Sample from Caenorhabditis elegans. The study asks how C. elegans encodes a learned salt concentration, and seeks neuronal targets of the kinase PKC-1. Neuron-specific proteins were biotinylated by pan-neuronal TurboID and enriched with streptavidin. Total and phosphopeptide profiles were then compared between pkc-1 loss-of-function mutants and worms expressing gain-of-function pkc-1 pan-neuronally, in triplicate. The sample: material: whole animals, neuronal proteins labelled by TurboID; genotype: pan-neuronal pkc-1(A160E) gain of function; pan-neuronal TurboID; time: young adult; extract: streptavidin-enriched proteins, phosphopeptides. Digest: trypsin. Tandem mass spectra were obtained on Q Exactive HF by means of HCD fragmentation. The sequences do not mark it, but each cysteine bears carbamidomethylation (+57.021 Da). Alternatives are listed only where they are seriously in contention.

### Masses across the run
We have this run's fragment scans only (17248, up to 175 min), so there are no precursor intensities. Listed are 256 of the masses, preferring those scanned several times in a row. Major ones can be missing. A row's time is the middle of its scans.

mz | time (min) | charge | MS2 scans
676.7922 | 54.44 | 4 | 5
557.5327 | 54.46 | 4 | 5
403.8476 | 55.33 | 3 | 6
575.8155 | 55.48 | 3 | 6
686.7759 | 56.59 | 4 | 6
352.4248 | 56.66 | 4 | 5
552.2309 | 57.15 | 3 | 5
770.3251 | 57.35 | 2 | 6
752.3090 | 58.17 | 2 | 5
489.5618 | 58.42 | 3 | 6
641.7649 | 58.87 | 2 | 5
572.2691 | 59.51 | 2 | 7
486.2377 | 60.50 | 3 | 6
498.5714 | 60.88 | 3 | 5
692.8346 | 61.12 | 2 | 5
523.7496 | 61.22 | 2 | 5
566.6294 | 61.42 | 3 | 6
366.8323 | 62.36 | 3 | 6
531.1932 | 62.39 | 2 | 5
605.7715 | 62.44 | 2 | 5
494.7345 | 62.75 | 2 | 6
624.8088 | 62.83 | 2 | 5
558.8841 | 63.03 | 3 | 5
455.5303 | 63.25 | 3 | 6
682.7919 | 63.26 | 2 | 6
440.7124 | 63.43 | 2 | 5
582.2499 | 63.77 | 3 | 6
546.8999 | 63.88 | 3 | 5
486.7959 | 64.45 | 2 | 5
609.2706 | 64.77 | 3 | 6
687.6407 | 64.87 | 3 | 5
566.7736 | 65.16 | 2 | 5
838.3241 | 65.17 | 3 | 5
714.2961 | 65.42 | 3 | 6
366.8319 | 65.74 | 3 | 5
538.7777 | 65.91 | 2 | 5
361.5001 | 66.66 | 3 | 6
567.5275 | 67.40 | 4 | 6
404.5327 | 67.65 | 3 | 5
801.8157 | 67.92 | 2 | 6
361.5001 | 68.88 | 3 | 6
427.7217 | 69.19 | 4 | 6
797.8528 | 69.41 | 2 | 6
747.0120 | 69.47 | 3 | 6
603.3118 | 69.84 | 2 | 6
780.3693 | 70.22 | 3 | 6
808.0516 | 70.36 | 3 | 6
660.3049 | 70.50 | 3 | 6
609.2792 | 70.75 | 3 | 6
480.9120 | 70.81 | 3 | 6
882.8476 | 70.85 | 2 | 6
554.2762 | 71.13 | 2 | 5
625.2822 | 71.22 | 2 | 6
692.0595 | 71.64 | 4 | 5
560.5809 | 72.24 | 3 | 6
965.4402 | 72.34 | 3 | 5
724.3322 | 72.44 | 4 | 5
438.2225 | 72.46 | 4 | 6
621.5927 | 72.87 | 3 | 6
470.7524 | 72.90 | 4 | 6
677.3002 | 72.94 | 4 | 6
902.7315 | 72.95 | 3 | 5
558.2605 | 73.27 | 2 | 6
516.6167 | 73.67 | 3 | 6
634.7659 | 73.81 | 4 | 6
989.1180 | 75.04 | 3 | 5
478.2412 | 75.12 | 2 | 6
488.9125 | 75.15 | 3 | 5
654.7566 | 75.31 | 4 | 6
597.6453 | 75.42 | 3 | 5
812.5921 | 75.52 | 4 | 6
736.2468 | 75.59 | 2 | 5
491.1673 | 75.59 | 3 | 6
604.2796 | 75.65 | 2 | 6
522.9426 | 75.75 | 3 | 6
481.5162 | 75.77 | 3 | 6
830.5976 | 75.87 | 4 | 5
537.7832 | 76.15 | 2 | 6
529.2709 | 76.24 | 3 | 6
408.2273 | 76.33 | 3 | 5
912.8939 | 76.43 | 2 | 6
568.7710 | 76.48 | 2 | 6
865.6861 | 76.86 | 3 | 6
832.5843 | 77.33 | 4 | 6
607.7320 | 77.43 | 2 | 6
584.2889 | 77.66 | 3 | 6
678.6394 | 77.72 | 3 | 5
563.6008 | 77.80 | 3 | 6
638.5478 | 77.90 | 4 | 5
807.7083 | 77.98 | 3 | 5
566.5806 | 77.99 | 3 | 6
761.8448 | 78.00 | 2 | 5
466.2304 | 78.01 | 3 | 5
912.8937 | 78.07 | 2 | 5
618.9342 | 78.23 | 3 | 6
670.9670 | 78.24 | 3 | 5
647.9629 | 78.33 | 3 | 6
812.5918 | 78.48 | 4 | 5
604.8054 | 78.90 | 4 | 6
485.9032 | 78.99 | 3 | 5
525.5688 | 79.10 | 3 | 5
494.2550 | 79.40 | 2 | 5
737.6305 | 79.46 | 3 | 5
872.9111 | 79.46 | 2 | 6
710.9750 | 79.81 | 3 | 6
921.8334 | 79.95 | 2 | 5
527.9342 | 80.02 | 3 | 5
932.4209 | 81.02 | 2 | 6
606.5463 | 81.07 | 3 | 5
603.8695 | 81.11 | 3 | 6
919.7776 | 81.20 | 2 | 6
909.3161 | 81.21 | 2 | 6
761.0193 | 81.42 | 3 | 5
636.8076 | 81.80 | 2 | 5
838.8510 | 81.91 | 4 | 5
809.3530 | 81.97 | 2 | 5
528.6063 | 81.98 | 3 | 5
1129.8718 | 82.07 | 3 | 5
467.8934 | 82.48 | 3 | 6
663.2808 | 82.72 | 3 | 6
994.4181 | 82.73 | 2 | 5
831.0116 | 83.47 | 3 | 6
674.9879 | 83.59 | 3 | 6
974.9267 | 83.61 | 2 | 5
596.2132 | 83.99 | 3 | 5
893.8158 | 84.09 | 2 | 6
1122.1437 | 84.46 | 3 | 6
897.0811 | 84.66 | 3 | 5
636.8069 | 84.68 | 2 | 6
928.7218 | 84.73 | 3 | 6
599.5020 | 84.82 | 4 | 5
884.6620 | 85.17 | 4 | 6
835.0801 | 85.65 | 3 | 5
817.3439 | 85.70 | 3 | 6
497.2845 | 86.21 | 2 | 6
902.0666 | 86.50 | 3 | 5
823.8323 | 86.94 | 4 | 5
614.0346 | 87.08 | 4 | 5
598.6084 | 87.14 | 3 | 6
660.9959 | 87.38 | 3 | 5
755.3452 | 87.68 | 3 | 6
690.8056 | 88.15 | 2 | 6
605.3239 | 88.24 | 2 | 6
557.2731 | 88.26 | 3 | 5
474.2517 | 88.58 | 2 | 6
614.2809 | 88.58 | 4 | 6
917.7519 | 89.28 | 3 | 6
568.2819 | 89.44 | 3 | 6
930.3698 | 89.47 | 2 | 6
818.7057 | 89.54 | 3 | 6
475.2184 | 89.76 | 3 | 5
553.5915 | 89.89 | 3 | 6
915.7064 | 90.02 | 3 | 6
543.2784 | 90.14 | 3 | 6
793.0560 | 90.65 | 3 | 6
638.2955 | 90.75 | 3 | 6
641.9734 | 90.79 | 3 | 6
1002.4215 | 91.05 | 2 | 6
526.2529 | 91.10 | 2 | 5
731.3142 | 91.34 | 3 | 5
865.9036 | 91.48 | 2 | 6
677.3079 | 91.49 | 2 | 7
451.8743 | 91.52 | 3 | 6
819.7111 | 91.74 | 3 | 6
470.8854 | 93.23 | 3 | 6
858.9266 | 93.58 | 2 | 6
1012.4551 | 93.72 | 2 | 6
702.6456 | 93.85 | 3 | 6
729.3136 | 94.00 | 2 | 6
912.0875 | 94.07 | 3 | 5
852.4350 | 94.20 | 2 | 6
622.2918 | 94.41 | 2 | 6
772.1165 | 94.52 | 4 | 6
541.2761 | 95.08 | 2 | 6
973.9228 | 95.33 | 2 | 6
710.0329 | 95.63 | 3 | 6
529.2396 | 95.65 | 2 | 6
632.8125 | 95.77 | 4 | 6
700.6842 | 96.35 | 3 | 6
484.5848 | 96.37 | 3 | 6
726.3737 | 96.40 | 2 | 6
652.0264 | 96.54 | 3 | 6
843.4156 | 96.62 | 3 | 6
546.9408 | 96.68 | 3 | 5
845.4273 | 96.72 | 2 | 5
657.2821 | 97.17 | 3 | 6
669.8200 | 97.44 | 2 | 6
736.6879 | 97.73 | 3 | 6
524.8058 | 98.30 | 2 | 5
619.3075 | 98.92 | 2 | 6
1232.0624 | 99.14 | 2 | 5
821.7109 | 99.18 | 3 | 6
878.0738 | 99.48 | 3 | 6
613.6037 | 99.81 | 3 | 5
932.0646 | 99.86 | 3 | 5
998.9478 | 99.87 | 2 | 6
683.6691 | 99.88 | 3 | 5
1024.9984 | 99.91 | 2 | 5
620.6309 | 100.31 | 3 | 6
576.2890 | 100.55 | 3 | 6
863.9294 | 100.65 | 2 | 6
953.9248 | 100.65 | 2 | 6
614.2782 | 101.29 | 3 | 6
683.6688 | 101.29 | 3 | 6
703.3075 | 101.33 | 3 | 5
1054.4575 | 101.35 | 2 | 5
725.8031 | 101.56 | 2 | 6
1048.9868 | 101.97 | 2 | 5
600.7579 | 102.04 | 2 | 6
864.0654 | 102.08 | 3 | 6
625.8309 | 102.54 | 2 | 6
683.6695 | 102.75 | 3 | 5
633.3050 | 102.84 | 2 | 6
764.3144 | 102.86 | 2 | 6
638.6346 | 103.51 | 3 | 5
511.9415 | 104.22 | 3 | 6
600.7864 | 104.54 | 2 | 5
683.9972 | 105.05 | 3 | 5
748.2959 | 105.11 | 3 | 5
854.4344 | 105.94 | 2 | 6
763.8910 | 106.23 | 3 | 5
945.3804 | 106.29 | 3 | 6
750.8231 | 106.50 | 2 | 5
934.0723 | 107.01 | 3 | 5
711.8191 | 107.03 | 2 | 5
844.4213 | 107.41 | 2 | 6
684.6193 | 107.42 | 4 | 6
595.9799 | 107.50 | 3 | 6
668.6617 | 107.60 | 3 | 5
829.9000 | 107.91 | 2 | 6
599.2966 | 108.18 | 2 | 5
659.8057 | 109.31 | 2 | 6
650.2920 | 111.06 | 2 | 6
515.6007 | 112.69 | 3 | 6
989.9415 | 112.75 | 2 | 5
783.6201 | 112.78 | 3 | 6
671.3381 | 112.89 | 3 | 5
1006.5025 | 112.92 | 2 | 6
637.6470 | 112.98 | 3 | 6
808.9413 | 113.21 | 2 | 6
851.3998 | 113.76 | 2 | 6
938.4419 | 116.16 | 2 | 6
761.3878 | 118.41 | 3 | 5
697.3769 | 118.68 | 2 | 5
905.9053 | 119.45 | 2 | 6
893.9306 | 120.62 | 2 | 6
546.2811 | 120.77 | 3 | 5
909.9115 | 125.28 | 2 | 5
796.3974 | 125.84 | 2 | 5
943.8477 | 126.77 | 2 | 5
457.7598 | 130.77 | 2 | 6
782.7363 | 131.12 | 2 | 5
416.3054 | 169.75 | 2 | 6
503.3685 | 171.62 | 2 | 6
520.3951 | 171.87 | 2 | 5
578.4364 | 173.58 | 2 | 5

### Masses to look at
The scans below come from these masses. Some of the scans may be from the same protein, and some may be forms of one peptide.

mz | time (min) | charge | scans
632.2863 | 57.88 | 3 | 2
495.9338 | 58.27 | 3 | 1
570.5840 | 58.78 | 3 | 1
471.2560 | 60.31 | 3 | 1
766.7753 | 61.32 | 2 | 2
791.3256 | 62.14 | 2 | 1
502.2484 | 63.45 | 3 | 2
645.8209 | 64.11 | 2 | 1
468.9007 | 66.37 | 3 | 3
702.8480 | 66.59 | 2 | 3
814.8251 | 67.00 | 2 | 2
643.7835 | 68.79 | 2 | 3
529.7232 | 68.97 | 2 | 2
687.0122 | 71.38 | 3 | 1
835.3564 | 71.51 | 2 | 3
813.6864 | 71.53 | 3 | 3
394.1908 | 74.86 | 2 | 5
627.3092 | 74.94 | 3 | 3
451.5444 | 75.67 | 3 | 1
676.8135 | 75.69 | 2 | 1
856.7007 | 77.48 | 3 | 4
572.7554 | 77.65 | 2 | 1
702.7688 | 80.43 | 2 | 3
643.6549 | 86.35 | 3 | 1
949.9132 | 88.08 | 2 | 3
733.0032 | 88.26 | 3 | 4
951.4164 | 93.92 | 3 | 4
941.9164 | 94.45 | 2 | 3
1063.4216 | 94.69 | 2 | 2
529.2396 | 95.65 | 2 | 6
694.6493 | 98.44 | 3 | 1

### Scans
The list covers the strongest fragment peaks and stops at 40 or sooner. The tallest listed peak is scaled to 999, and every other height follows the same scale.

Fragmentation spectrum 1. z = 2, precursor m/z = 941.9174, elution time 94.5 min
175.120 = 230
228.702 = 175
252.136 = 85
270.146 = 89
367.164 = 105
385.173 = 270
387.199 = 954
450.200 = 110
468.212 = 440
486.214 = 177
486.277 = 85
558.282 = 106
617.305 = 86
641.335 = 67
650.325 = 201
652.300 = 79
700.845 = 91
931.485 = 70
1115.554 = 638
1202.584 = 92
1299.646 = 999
Fragment ions:
175.120	y1
387.199	y3
486.277	y4
617.305	y5
931.485	y9
1115.554	y11
558.282	y11 2+
1202.584	y12
1299.646	y13
650.325	y13 2+
700.845	y14 2+
270.146	b3-H3PO4
385.173	b4-H3PO4
486.214	b5-H3PO4
Proposed sequence: SS(ph)LDTPSPSGGSLMVPDR
Probability correct: 0.60
Competing matches: S(ph)SLDTPSPSGGSLMVPDR (confidence 0.35); SSLDT(ph)PSPSGGSLMVPDR (confidence 0.05)
From: 1-phosphatidylinositol 4,5-bisphosphate phosphodiesterase beta egl-8 (egl-8, G5EBH0)

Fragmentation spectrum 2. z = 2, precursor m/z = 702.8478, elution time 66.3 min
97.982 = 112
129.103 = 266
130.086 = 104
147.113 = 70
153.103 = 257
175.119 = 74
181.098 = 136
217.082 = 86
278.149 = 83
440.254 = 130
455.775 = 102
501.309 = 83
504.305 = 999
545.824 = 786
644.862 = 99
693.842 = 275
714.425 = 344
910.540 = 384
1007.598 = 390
Fragment ions:
147.113	y1
501.309	y5
714.425	y7
910.540	y9
455.775	y9 2+
1007.598	y10
504.305	y10 2+
217.082	b2
129.103	y1-H2O
130.086	y1-NH3
545.824	y11-H3PO4 2+
693.842	precursor-H2O 2+
Proposed sequence: EST(ph)PPVGRPLGSK
Probability correct: 0.98
From: RNA polymerase II subunit A C-terminal domain phosphatase (fcp-1, Q95QG8)

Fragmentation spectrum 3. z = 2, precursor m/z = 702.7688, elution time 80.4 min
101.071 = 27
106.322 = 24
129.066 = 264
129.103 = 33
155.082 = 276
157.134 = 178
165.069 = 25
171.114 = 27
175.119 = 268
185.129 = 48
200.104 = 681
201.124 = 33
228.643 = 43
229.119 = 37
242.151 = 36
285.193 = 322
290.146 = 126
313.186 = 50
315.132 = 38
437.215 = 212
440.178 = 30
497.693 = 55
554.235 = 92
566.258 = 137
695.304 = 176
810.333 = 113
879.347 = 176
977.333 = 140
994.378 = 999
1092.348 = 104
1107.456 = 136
Fragment ions:
175.119	y1
290.146	y2
437.215	y3
566.258	y4
695.304	y5
810.333	y6
977.333	y7
1092.348	y8
129.066	b2
200.104	b3
313.186	b4
879.347	y7-H3PO4
440.178	y7-H3PO4 2+
994.378	y8-H3PO4
497.693	y8-H3PO4 2+
1107.456	y9-H3PO4
554.235	y9-H3PO4 2+
101.071	a2
285.193	a4
157.134	int. AL-CO
185.129	int. AL
201.124	int. LD-CO
229.119	int. LD
242.151	int. GAL
Proposed sequence: AGALDS(ph)DEEFDR
Probability correct: 0.99
From: H/ACA ribonucleoprotein complex non-core subunit NAF1 (CELE_F25H8.2, Q19788)

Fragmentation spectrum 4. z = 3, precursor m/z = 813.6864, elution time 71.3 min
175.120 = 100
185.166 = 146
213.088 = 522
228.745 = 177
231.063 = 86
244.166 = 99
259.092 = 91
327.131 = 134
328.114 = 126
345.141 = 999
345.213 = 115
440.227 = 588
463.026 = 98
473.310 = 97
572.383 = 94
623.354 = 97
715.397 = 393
Fragment ions: nothing assigned
Proposed sequence: not identified

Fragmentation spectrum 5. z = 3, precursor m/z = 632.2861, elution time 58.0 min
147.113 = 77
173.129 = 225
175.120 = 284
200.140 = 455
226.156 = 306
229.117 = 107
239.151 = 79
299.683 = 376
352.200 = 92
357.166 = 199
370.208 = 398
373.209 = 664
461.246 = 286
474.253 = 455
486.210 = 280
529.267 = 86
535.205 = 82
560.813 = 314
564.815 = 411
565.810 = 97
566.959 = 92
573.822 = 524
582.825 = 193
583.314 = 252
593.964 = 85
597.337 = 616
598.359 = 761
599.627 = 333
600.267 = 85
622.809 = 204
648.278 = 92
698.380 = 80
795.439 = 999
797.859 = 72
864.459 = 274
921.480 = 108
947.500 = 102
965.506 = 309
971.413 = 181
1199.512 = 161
Fragment ions:
147.113	y1
373.209	y3
598.359	y5
299.683	y5 2+
529.267	b4
535.205	b8 2+
357.166	b6-H3PO4 2+
971.413	b8-H3PO4
486.210	b8-H3PO4 2+
1199.512	b10-H3PO4
600.267	b10-H3PO4 2+
599.627	precursor-H3PO4 3+
Proposed sequence: KREDS(ph)DEEIDPKPEK
Probability correct: 0.90
From: Nuclear speckle splicing regulatory protein 1 homolog (ccdc-55, Q09252)

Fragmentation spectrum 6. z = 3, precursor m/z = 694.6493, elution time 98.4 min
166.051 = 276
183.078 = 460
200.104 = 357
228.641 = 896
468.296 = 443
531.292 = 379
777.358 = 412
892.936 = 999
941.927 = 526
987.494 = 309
Fragment ions:
531.292	y4
777.358	y6
987.494	y8
941.927	y15 2+
200.104	b2
892.936	y15-H3PO4 2+
183.078	b2-NH3
Proposed sequence: AQSDEQLRS(ph)PLMDELNR
Probability correct: 0.80
Competing matches: AQS(ph)DEQLRSPLMDELNR (confidence 0.10)
From: Rap-GAP domain-containing protein (sipa-1, H2L2C2)

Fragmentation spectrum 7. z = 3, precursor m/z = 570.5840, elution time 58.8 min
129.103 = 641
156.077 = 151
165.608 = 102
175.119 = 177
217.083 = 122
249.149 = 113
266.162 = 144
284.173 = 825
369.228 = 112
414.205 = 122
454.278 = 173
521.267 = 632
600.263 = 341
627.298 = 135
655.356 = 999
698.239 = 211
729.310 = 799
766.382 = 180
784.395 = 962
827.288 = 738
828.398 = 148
Fragment ions:
284.173	y2
454.278	y4
655.356	y6
784.395	y7
698.239	b6
827.288	b7
129.103	y1-H2O
266.162	y2-H2O
766.382	y7-H2O
600.263	b6-H3PO4
729.310	b7-H3PO4
217.083	int. DT
Proposed sequence: KS(ph)ADTDEVESNAVHK
Probability correct: 0.65
Competing matches: KSADT(ph)DEVESNAVHK (confidence 0.25)
From: Transmembrane and coiled-coil domains protein 2 (C15H9.4, Q18025)

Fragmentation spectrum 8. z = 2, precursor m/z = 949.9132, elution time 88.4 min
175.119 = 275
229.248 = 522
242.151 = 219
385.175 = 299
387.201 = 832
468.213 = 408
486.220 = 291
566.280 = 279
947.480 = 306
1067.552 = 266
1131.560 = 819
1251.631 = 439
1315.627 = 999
Fragment ions:
175.119	y1
387.201	y3
947.480	y9
1131.560	y11
566.280	y11 2+
1315.627	y13
1067.552	y11-CH4SO
1251.631	y13-CH4SO
385.175	b4-H3PO4
486.220	b5-H3PO4
Proposed sequence: SS(ph)LDTPSPSGGSLM(ox)VPDR
Probability correct: 0.40
Competing matches: S(ph)SLDTPSPSGGSLM(ox)VPDR (confidence 0.35); SSLDT(ph)PSPSGGSLM(ox)VPDR (confidence 0.15)
From: 1-phosphatidylinositol 4,5-bisphosphate phosphodiesterase beta egl-8 (egl-8, G5EBH0)

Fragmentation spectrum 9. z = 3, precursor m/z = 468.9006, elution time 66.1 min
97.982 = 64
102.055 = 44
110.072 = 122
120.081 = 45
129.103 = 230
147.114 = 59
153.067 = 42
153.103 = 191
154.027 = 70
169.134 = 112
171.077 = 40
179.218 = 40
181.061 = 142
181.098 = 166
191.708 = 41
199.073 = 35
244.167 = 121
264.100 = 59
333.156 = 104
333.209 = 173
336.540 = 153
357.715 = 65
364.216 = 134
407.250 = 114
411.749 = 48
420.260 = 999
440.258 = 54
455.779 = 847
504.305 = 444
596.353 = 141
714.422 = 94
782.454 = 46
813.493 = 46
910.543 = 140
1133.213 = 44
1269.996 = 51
Same neutral mass as scan 2, at another charge and at about the same time. A modification may sit on another residue here, which would move the fragments between the two sites. The peaks in common include scan 2's y1, y7, y9, y9 2+ and y10 2+.
Fragment ions:
147.114	y1
714.422	y7
357.715	y7 2+
813.493	y8
407.250	y8 2+
910.543	y9
455.779	y9 2+
504.305	y10 2+
336.540	y10 3+
129.103	y1-H2O
199.073	b2-H3PO4
102.055	a1
Proposed sequence: ES(ph)TPPVGRPLGSK
Probability correct: 0.50
Competing matches: EST(ph)PPVGRPLGSK (confidence 0.50)
From: RNA polymerase II subunit A C-terminal domain phosphatase (fcp-1, Q95QG8)

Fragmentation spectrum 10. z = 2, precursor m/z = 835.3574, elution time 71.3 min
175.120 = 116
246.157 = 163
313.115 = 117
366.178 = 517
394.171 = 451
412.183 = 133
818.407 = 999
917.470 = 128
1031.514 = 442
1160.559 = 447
Fragment ions:
175.120	y1
246.157	y2
818.407	y7
917.470	y8
1031.514	y9
1160.559	y10
313.115	b3-H3PO4
412.183	b4-H3PO4
Proposed sequence: ENS(ph)VENVSQEEVAR
Probability correct: 0.99
From: Tensin homolog (tns-1, H2L045)

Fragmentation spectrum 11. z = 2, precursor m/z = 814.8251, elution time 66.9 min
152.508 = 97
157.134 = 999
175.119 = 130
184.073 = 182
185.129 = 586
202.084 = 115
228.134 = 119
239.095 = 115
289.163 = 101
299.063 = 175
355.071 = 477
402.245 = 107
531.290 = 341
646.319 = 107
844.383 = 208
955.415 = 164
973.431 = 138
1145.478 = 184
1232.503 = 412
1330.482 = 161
Fragment ions:
175.119	y1
289.163	y2
402.245	y3
531.290	y4
646.319	y5
1330.482	y11
185.129	b2
844.383	y7-H3PO4
973.431	y8-H3PO4
1145.478	y10-H3PO4
1232.503	y11-H3PO4
157.134	a2
184.073	int. NS-H2O
202.084	int. NS
228.134	int. IN
Proposed sequence: AINSGDES(ph)EDELNR
Probability correct: 0.99
From: PDZ Domain containing (pdzd-8, A0A486WTK6)

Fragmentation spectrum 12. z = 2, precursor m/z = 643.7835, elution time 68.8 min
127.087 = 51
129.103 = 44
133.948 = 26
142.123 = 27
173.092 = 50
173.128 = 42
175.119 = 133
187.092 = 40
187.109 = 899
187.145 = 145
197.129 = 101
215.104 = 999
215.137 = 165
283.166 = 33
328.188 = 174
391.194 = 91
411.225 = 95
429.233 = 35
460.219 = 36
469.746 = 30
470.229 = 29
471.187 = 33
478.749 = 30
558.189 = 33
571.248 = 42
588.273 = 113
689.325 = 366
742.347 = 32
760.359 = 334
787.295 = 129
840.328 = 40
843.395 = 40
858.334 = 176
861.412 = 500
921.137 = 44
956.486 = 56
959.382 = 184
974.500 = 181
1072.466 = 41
Fragment ions:
175.119	y1
391.194	y3
558.189	y4
787.295	y6
858.334	y7
959.382	y8
1072.466	y9
215.104	b2
328.188	b3
429.233	b4
460.219	y4-H3PO4
588.273	y5-H3PO4
689.325	y6-H3PO4
760.359	y7-H3PO4
840.328	y7-H2O
861.412	y8-H3PO4
471.187	y8-H2O 2+
974.500	y9-H3PO4
411.225	b4-H2O
187.109	a2
173.092	int. TA
187.145	int. LT-CO
197.129	int. LT-H2O
215.137	int. LT
Proposed sequence: DVLTATQS(ph)SER
Probability correct: 0.95
From: Nucleoporin p58/p45 (npp-4, Q9XWK3)

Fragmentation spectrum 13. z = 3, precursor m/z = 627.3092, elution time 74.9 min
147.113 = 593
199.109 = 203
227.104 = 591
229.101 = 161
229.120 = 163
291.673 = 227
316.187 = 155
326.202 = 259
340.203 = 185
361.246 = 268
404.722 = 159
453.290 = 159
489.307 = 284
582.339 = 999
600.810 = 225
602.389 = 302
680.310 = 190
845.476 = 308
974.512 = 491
Fragment ions:
147.113	y1
361.246	y3
489.307	y4
602.389	y5
845.476	y7
974.512	y8
600.810	y10 2+
680.310	b5
453.290	b4-H3PO4
582.339	b5-H3PO4
291.673	b5-H3PO4 2+
340.203	b6-H3PO4 2+
404.722	b7-H3PO4 2+
199.109	int. EP-CO
227.104	int. EP
229.120	int. VE
Proposed sequence: RKS(ph)VEPEENELQTIK
Probability correct: 0.99
From: Hyccin (CELE_D1069.3, Q6A586)

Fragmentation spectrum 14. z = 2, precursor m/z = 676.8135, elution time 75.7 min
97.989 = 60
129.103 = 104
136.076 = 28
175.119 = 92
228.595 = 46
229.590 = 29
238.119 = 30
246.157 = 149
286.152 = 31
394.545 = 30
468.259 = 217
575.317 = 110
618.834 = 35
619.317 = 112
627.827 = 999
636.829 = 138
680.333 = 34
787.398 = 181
Fragment ions:
175.119	y1
246.157	y2
575.317	y5
787.398	y7
286.152	b2
468.259	b4-H3PO4
680.333	b6-H3PO4
627.827	precursor-H3PO4 2+
Proposed sequence: RELS(ph)PDSLEAR
Probability correct: 0.99
From: Rab5 GDP/GTP exchange factor (rabx-5, A0A486WY48)

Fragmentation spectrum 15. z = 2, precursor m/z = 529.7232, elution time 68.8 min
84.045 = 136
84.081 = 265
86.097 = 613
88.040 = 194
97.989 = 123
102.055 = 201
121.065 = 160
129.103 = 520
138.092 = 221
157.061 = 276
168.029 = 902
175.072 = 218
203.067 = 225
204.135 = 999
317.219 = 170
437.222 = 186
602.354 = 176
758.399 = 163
Fragment ions:
204.135	y2
317.219	y3
602.354	y6
203.067	b2
129.103	y1-H2O
758.399	y8-H3PO4
437.222	y9-H3PO4 2+
175.072	a2
84.081	immonium K-NH3
86.097	immonium L/I
88.040	immonium D
Proposed sequence: SDS(ph)SGDLIGK
Probability correct: 0.60
Competing matches: SDSS(ph)GDLIGK (confidence 0.35)
From: Gamma-aminobutyric acid type B receptor subunit 2 (gbb-2, G5ECB2)

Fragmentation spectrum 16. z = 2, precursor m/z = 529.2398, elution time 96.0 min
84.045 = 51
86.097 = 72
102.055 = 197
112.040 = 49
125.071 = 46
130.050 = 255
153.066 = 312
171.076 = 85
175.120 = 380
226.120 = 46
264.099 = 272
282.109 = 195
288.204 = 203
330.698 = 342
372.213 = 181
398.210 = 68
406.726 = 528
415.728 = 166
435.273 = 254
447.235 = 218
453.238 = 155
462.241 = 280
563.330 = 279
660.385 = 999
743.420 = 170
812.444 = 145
Fragment ions:
175.120	y1
288.204	y2
435.273	y3
563.330	y4
660.385	y5
330.698	y5 2+
130.050	b1
743.420	y6-H3PO4
372.213	y6-H3PO4 2+
415.728	y7-H3PO4 2+
102.055	a1
226.120	int. PQ
84.045	immonium Q-NH3
86.097	immonium L/I
Proposed sequence: (ac)-SST(ph)PQFLR
Probability correct: 0.98
From: Galectin (lec-1, O45904)

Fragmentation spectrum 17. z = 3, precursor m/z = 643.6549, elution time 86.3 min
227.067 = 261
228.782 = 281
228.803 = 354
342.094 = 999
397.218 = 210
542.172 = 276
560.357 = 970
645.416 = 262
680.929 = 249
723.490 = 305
Fragment ions:
723.490	y6
560.357	y10 2+
645.416	y12 2+
680.929	y13 2+
227.067	b2-H3PO4
342.094	b3-H3PO4
542.172	b5-H3PO4
397.218	int. PGNK
Proposed sequence: (ac)-S(ph)DDEAAVPGNKPIRLPK
Probability correct: 0.90
From: Pre-mRNA-splicing factor Syf1/CRNKL1-like C-terminal HAT-repeats domain-containing protein (syf-3, A9D4S6)

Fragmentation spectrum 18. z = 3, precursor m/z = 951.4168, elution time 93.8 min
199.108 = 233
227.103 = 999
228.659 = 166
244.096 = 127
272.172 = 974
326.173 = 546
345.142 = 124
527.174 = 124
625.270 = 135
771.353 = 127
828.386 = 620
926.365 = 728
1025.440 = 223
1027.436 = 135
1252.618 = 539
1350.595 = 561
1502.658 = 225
Fragment ions:
272.172	y2
625.270	y5
926.365	y8
1025.440	y9
1350.595	y12
1502.658	b13
771.353	y7-H3PO4
828.386	y8-H3PO4
1252.618	y12-H3PO4
1027.436	b9-H2O
199.108	int. TP
227.103	int. PE
244.096	int. NE
326.173	int. PEV
345.142	int. NET
Proposed sequence: EGKLDEEDELNETPEVVGEDSVS(ph)PR
Probability correct: 0.85
Competing matches: EGKLDEEDELNETPEVVGEDS(ph)VSPR (confidence 0.05)
From: 1-phosphatidylinositol 4,5-bisphosphate phosphodiesterase beta egl-8 (egl-8, G5EBH0)

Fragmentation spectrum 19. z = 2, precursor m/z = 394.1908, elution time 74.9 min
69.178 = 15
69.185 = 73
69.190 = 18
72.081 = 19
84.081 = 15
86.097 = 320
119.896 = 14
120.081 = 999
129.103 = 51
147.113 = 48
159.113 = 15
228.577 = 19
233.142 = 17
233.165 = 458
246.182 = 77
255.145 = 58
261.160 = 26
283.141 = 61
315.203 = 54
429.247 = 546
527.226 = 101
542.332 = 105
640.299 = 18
Fragment ions:
147.113	y1
246.182	y2
527.226	y5
261.160	b2
129.103	y1-H2O
315.203	y3-H3PO4
429.247	y5-H3PO4
542.332	y6-H3PO4
233.165	a2
72.081	immonium V
84.081	immonium K-NH3
86.097	immonium L/I
120.081	immonium F
Proposed sequence: FLGGS(ph)VK
Probability correct: 0.90
From: Rap-GAP domain-containing protein (sipa-1, H2L2C2)

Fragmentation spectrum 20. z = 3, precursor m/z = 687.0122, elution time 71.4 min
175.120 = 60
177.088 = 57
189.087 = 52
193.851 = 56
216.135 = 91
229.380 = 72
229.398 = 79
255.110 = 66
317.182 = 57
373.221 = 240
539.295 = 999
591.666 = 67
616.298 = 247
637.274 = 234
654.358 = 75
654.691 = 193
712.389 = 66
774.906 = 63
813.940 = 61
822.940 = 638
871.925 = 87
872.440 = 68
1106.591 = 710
Fragment ions:
175.120	y1
373.221	y3
637.274	y5
871.925	y15 2+
189.087	b2
317.182	b3
654.358	b12 2+
539.295	y5-H3PO4
822.940	y15-H3PO4 2+
216.135	int. SK
Proposed sequence: TSKPSTLPERPIDPS(ph)PTR
Probability correct: 0.90
From: ubiquitinyl hydrolase 1 (usp-50, G5EBW2)

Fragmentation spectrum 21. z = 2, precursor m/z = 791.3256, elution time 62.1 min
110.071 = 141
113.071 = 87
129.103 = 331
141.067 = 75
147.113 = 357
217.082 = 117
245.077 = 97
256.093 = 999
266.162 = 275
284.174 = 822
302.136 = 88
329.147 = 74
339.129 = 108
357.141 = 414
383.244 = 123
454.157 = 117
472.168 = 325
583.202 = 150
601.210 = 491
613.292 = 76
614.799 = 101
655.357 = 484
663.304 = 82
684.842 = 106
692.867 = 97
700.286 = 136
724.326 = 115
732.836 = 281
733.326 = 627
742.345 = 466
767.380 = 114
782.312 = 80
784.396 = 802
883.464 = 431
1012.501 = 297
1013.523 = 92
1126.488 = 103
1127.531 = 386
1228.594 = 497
Fragment ions:
147.113	y1
284.174	y2
383.244	y3
655.357	y6
784.396	y7
883.464	y8
1012.501	y9
1127.531	y10
1228.594	y11
614.799	y11 2+
129.103	y1-H2O
266.162	y2-H2O
767.380	y7-NH3
663.304	y12-H2O 2+
141.067	b2-H3PO4
256.093	b3-H3PO4
357.141	b4-H3PO4
472.168	b5-H3PO4
601.210	b6-H3PO4
700.286	b7-H3PO4
742.345	precursor-H3PO4 2+
782.312	precursor-H2O 2+
217.082	int. DT
245.077	int. DE
110.071	immonium H
Proposed sequence: S(ph)ADTDEVESNAVHK
Probability correct: 0.98
From: Transmembrane and coiled-coil domains protein 2 (C15H9.4, Q18025)

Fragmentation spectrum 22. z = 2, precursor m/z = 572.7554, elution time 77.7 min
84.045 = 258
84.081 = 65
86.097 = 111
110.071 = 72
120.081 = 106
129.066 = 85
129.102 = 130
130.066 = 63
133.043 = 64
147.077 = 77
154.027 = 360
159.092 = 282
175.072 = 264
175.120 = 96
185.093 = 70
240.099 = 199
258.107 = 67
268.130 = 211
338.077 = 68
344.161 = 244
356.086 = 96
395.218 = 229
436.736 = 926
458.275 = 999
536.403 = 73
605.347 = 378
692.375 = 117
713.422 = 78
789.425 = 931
Fragment ions:
175.120	y1
458.275	y4
605.347	y5
692.375	y6
789.425	y7
395.218	y7 2+
175.072	b2
356.086	b3
436.736	y8-H3PO4 2+
258.107	b3-H3PO4
338.077	b3-H2O
147.077	a2
185.093	int. PS
120.081	immonium F
Proposed sequence: SST(ph)PSFPVSR
Probability correct: 0.98
From: Tensin homolog (tns-1, H2L045)

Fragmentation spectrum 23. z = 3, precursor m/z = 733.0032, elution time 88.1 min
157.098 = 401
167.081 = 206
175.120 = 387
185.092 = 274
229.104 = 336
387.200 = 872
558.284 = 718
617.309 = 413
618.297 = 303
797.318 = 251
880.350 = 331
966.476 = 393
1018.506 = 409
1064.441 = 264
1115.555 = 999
Fragment ions:
175.120	y1
387.200	y3
617.309	y5
1018.506	y10
1115.555	y11
558.284	y11 2+
797.318	b7
1064.441	b10-H2O
157.098	int. PS-CO
167.081	int. PS-H2O
185.092	int. PS
Proposed sequence: SARSS(ph)LDTPSPSGGSLMVPDR
Probability correct: 0.30
Competing matches: SARS(ph)SLDTPSPSGGSLMVPDR (confidence 0.30); S(ph)ARSSLDTPSPSGGSLMVPDR (confidence 0.20); SARSSLDT(ph)PSPSGGSLMVPDR (confidence 0.05)
From: 1-phosphatidylinositol 4,5-bisphosphate phosphodiesterase beta egl-8 (egl-8, G5EBH0)

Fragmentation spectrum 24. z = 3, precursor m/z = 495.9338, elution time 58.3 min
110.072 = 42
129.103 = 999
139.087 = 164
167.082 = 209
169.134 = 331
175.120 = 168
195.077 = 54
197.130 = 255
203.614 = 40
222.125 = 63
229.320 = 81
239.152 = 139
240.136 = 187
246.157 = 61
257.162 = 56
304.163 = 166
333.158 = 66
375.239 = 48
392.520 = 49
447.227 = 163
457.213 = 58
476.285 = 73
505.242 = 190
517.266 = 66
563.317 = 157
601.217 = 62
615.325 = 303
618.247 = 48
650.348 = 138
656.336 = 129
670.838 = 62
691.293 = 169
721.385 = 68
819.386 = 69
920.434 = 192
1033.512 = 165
Fragment ions:
175.120	y1
304.163	y2
691.293	y5
819.386	y6
920.434	y7
1033.512	y8
517.266	y8 2+
615.325	y10 2+
257.162	b2
670.838	y11-NH3 2+
239.152	b2-H2O
240.136	b2-NH3
Proposed sequence: KQPVLTKEEEER
Probability correct: 0.99
From: 1-phosphatidylinositol 4,5-bisphosphate phosphodiesterase beta egl-8 (egl-8, G5EBH0)

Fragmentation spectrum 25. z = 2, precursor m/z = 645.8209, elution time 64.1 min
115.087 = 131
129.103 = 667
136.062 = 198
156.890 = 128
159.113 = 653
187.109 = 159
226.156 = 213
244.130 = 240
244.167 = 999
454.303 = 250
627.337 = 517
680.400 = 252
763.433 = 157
Fragment ions:
244.167	y2
454.303	y4
680.400	y6
187.109	b2
129.103	y1-H2O
226.156	y2-H2O
763.433	y7-H3PO4
159.113	a2
244.130	int. DK
Proposed sequence: SVDKT(ph)PEPLPK
Probability correct: 0.99
From: Zgc (CELE_R02E12.5, Q21640)

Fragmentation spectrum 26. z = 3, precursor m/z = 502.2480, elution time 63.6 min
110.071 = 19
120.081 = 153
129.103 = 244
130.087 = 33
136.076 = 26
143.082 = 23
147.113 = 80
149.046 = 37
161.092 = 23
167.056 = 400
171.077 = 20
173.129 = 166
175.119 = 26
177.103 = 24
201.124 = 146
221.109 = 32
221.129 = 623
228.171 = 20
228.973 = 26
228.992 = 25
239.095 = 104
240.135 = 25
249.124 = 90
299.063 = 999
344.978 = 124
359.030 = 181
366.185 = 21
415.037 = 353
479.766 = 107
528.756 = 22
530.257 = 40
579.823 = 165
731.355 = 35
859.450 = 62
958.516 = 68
Fragment ions: nothing assigned
Proposed sequence: none found

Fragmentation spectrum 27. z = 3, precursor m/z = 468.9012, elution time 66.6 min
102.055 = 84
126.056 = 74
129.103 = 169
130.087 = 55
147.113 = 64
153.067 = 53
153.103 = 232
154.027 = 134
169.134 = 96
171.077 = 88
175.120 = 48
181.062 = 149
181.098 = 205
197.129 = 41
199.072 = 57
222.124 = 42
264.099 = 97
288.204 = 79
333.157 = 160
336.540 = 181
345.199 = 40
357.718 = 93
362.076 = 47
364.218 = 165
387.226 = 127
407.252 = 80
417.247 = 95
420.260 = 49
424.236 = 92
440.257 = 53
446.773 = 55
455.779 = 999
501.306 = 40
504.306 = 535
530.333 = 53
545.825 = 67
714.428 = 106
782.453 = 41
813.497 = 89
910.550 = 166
The same neutral mass as scan 2, at another charge and at about the same time. Shared peaks include scan 2's y1, y5, y7, y9, y9 2+ and y10 2+.
Fragment ions:
147.113	y1
501.306	y5
714.428	y7
357.718	y7 2+
813.497	y8
407.252	y8 2+
910.550	y9
455.779	y9 2+
504.306	y10 2+
336.540	y10 3+
129.103	y1-H2O
130.087	y1-NH3
387.226	y4-NH3
446.773	y9-H2O 2+
545.825	y11-H3PO4 2+
199.072	b2-H2O
102.055	a1
169.134	int. PV-CO
197.129	int. PV
Proposed sequence: EST(ph)PPVGRPLGSK
Probability correct: 0.85
Competing matches: ES(ph)TPPVGRPLGSK (confidence 0.15)
From: RNA polymerase II subunit A C-terminal domain phosphatase (fcp-1, Q95QG8)

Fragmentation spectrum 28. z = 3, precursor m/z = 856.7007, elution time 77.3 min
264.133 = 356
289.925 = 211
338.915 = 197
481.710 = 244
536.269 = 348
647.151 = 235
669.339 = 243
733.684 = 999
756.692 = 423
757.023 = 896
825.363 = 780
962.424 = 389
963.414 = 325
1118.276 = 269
Fragment ions:
536.269	y6
825.363	y9
962.424	y10
481.710	y10 2+
733.684	y21 3+
Proposed sequence: SDS(ph)PPHTDVSYVQLHSSDGTGSSK
Probability correct: 0.35
Competing matches: S(ph)DSPPHTDVSYVQLHSSDGTGSSK (confidence 0.10); SDSPPHTDVSY(ph)VQLHSSDGTGSSK (confidence 0.05)
From: Protein sax-3 (sax-3, G5EBF1), if the peptide is right

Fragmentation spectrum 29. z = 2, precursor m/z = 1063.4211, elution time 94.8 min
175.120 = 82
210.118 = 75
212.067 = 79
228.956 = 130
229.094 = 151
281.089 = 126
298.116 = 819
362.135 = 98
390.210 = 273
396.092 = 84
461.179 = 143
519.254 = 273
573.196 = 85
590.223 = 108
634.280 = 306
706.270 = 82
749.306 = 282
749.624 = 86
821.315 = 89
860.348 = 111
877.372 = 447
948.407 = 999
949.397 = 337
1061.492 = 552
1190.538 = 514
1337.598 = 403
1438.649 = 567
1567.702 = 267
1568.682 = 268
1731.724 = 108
Fragment ions:
175.120	y1
390.210	y3
519.254	y4
634.280	y5
749.306	y6
877.372	y7
948.407	y8
1061.492	y9
1190.538	y10
1337.598	y11
1438.649	y12
1567.702	y13
229.094	b2
396.092	b3
860.348	y7-NH3
212.067	b2-NH3
298.116	b3-H3PO4
461.179	b4-H3PO4
590.223	b5-H3PO4
Proposed sequence: NNS(ph)YETFELAQDDETNR
Probability correct: 0.99
From: Tensin homolog (tns-1, H2L045)

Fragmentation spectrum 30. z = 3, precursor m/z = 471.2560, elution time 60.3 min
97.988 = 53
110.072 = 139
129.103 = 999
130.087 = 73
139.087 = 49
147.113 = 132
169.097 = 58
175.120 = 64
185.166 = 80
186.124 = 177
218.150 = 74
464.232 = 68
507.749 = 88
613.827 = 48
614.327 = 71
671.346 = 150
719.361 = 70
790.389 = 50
Fragment ions:
147.113	y1
218.150	y2
719.361	y7
464.232	y9 2+
507.749	y10 2+
613.827	y12 2+
186.124	b2
129.103	y1-H2O
130.087	y1-NH3
169.097	b2-NH3
110.072	immonium H
614.327	y12 2+ isotope
Proposed sequence: GKVISHASADDIAK
Probability correct: 0.99
From: SCP2 domain-containing protein (dhs-28, Q21481)

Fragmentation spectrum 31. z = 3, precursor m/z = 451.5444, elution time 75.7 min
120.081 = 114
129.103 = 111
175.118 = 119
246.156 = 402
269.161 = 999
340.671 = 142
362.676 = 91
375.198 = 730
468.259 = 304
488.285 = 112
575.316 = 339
The same neutral mass as scan 14, in a different charge state and at about the same time. Recurring here: scan 14's y1, y2 and y5.
Fragment ions:
175.118	y1
246.156	y2
375.198	y3
488.285	y4
575.316	y5
468.259	b4-H3PO4
340.671	b6-H3PO4 2+
Proposed sequence: RELS(ph)PDSLEAR
Probability correct: 0.99
From: Rab5 GDP/GTP exchange factor (rabx-5, A0A486WY48)

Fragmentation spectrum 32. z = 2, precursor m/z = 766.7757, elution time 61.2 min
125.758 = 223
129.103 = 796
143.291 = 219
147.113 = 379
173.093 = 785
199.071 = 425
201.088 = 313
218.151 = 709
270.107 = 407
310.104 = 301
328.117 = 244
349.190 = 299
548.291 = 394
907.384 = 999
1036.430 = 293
Fragment ions:
147.113	y1
218.151	y2
349.190	y3
548.291	y5
907.384	y8
1036.430	y9
201.088	b2
129.103	y1-H2O
270.107	b3-H3PO4
173.093	a2
Proposed sequence: AES(ph)EEDEDAQMAK
Probability correct: 0.99
From: Oxysterol-binding protein (obr-1, A7DTF2)

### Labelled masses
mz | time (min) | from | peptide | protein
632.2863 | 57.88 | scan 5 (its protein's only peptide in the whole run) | KREDS(ph)DEEIDPKPEK | ccdc-55 (rests on one peptide)
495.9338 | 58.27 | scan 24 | KQPVLTKEEEER | egl-8
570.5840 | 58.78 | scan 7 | KS(ph)ADTDEVESNAVHK (site uncertain) | C15H9.4
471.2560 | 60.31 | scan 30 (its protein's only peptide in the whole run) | GKVISHASADDIAK | dhs-28 (rests on one peptide)
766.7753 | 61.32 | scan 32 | AES(ph)EEDEDAQMAK | obr-1
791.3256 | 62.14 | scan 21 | S(ph)ADTDEVESNAVHK | C15H9.4
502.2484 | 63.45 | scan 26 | unknown | -
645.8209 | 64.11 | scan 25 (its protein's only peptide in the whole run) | SVDKT(ph)PEPLPK | Zgc (Q21640) (rests on one peptide)
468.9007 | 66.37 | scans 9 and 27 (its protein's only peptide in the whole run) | EST(ph)PPVGRPLGSK (site uncertain) | fcp-1 (rests on one peptide)
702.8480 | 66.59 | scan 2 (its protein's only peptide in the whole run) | EST(ph)PPVGRPLGSK | fcp-1 (rests on one peptide)
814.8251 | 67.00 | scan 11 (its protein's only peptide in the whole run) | AINSGDES(ph)EDELNR | pdzd-8 (rests on one peptide)
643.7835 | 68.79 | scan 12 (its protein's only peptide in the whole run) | DVLTATQS(ph)SER | npp-4 (rests on one peptide)
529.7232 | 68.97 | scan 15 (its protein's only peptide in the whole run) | SDS(ph)SGDLIGK (site uncertain) | gbb-2 (rests on one peptide)
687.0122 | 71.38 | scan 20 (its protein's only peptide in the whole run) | TSKPSTLPERPIDPS(ph)PTR | usp-50 (rests on one peptide)
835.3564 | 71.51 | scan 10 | ENS(ph)VENVSQEEVAR | tns-1
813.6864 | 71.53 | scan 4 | unknown | -
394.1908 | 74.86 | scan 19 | FLGGS(ph)VK | sipa-1
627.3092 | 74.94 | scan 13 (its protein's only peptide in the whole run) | RKS(ph)VEPEENELQTIK | Hyccin (Q6A586) (rests on one peptide)
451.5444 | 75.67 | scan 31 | RELS(ph)PDSLEAR | rabx-5
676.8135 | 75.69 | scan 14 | RELS(ph)PDSLEAR | rabx-5
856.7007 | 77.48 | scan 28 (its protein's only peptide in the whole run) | SDS(ph)PPHTDVSYVQLHSSDGTGSSK (only a guess) | sax-3, if the peptide is right (rests on one peptide)
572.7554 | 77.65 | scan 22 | SST(ph)PSFPVSR | tns-1
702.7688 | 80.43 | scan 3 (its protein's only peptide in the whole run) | AGALDS(ph)DEEFDR | H/ACA ribonucleoprotein complex non-core subunit NAF1 (Q19788) (rests on one peptide)
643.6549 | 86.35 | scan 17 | (ac)-S(ph)DDEAAVPGNKPIRLPK | syf-3
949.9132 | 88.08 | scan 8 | SS(ph)LDTPSPSGGSLM(ox)VPDR (site uncertain) | egl-8
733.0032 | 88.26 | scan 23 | SARSS(ph)LDTPSPSGGSLMVPDR (site uncertain) | egl-8
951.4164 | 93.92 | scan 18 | EGKLDEEDELNETPEVVGEDSVS(ph)PR (site uncertain) | egl-8
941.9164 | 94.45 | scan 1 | SS(ph)LDTPSPSGGSLMVPDR (site uncertain) | egl-8
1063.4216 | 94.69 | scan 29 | NNS(ph)YETFELAQDDETNR | tns-1
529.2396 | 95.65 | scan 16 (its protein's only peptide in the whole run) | (ac)-SST(ph)PQFLR | lec-1 (rests on one peptide)
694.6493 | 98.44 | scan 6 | AQSDEQLRS(ph)PLMDELNR (site uncertain) | sipa-1

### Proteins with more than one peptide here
- Scans 1, 8, 18, 23 and 24: 4 peptides of 1-phosphatidylinositol 4,5-bisphosphate phosphodiesterase beta egl-8 (egl-8, G5EBH0). These scans cover residues 508-532, 582-602 and 729-740 of its 1431 residues.
- Scans 6 and 19: 2 peptides of Rap-GAP domain-containing protein (sipa-1, H2L2C2). These scans cover residues 600-606 and 911-927 of its 997 residues.
- Scans 7 and 21: 2 peptides of Transmembrane and coiled-coil domains protein 2 (C15H9.4, Q18025). These scans cover residues 179-193 of its 467 residues.
- Scans 10, 22 and 29: 3 peptides of Tensin homolog (tns-1, H2L045). These scans cover residues 358-374, 515-528 and 993-1002 of its 1354 residues.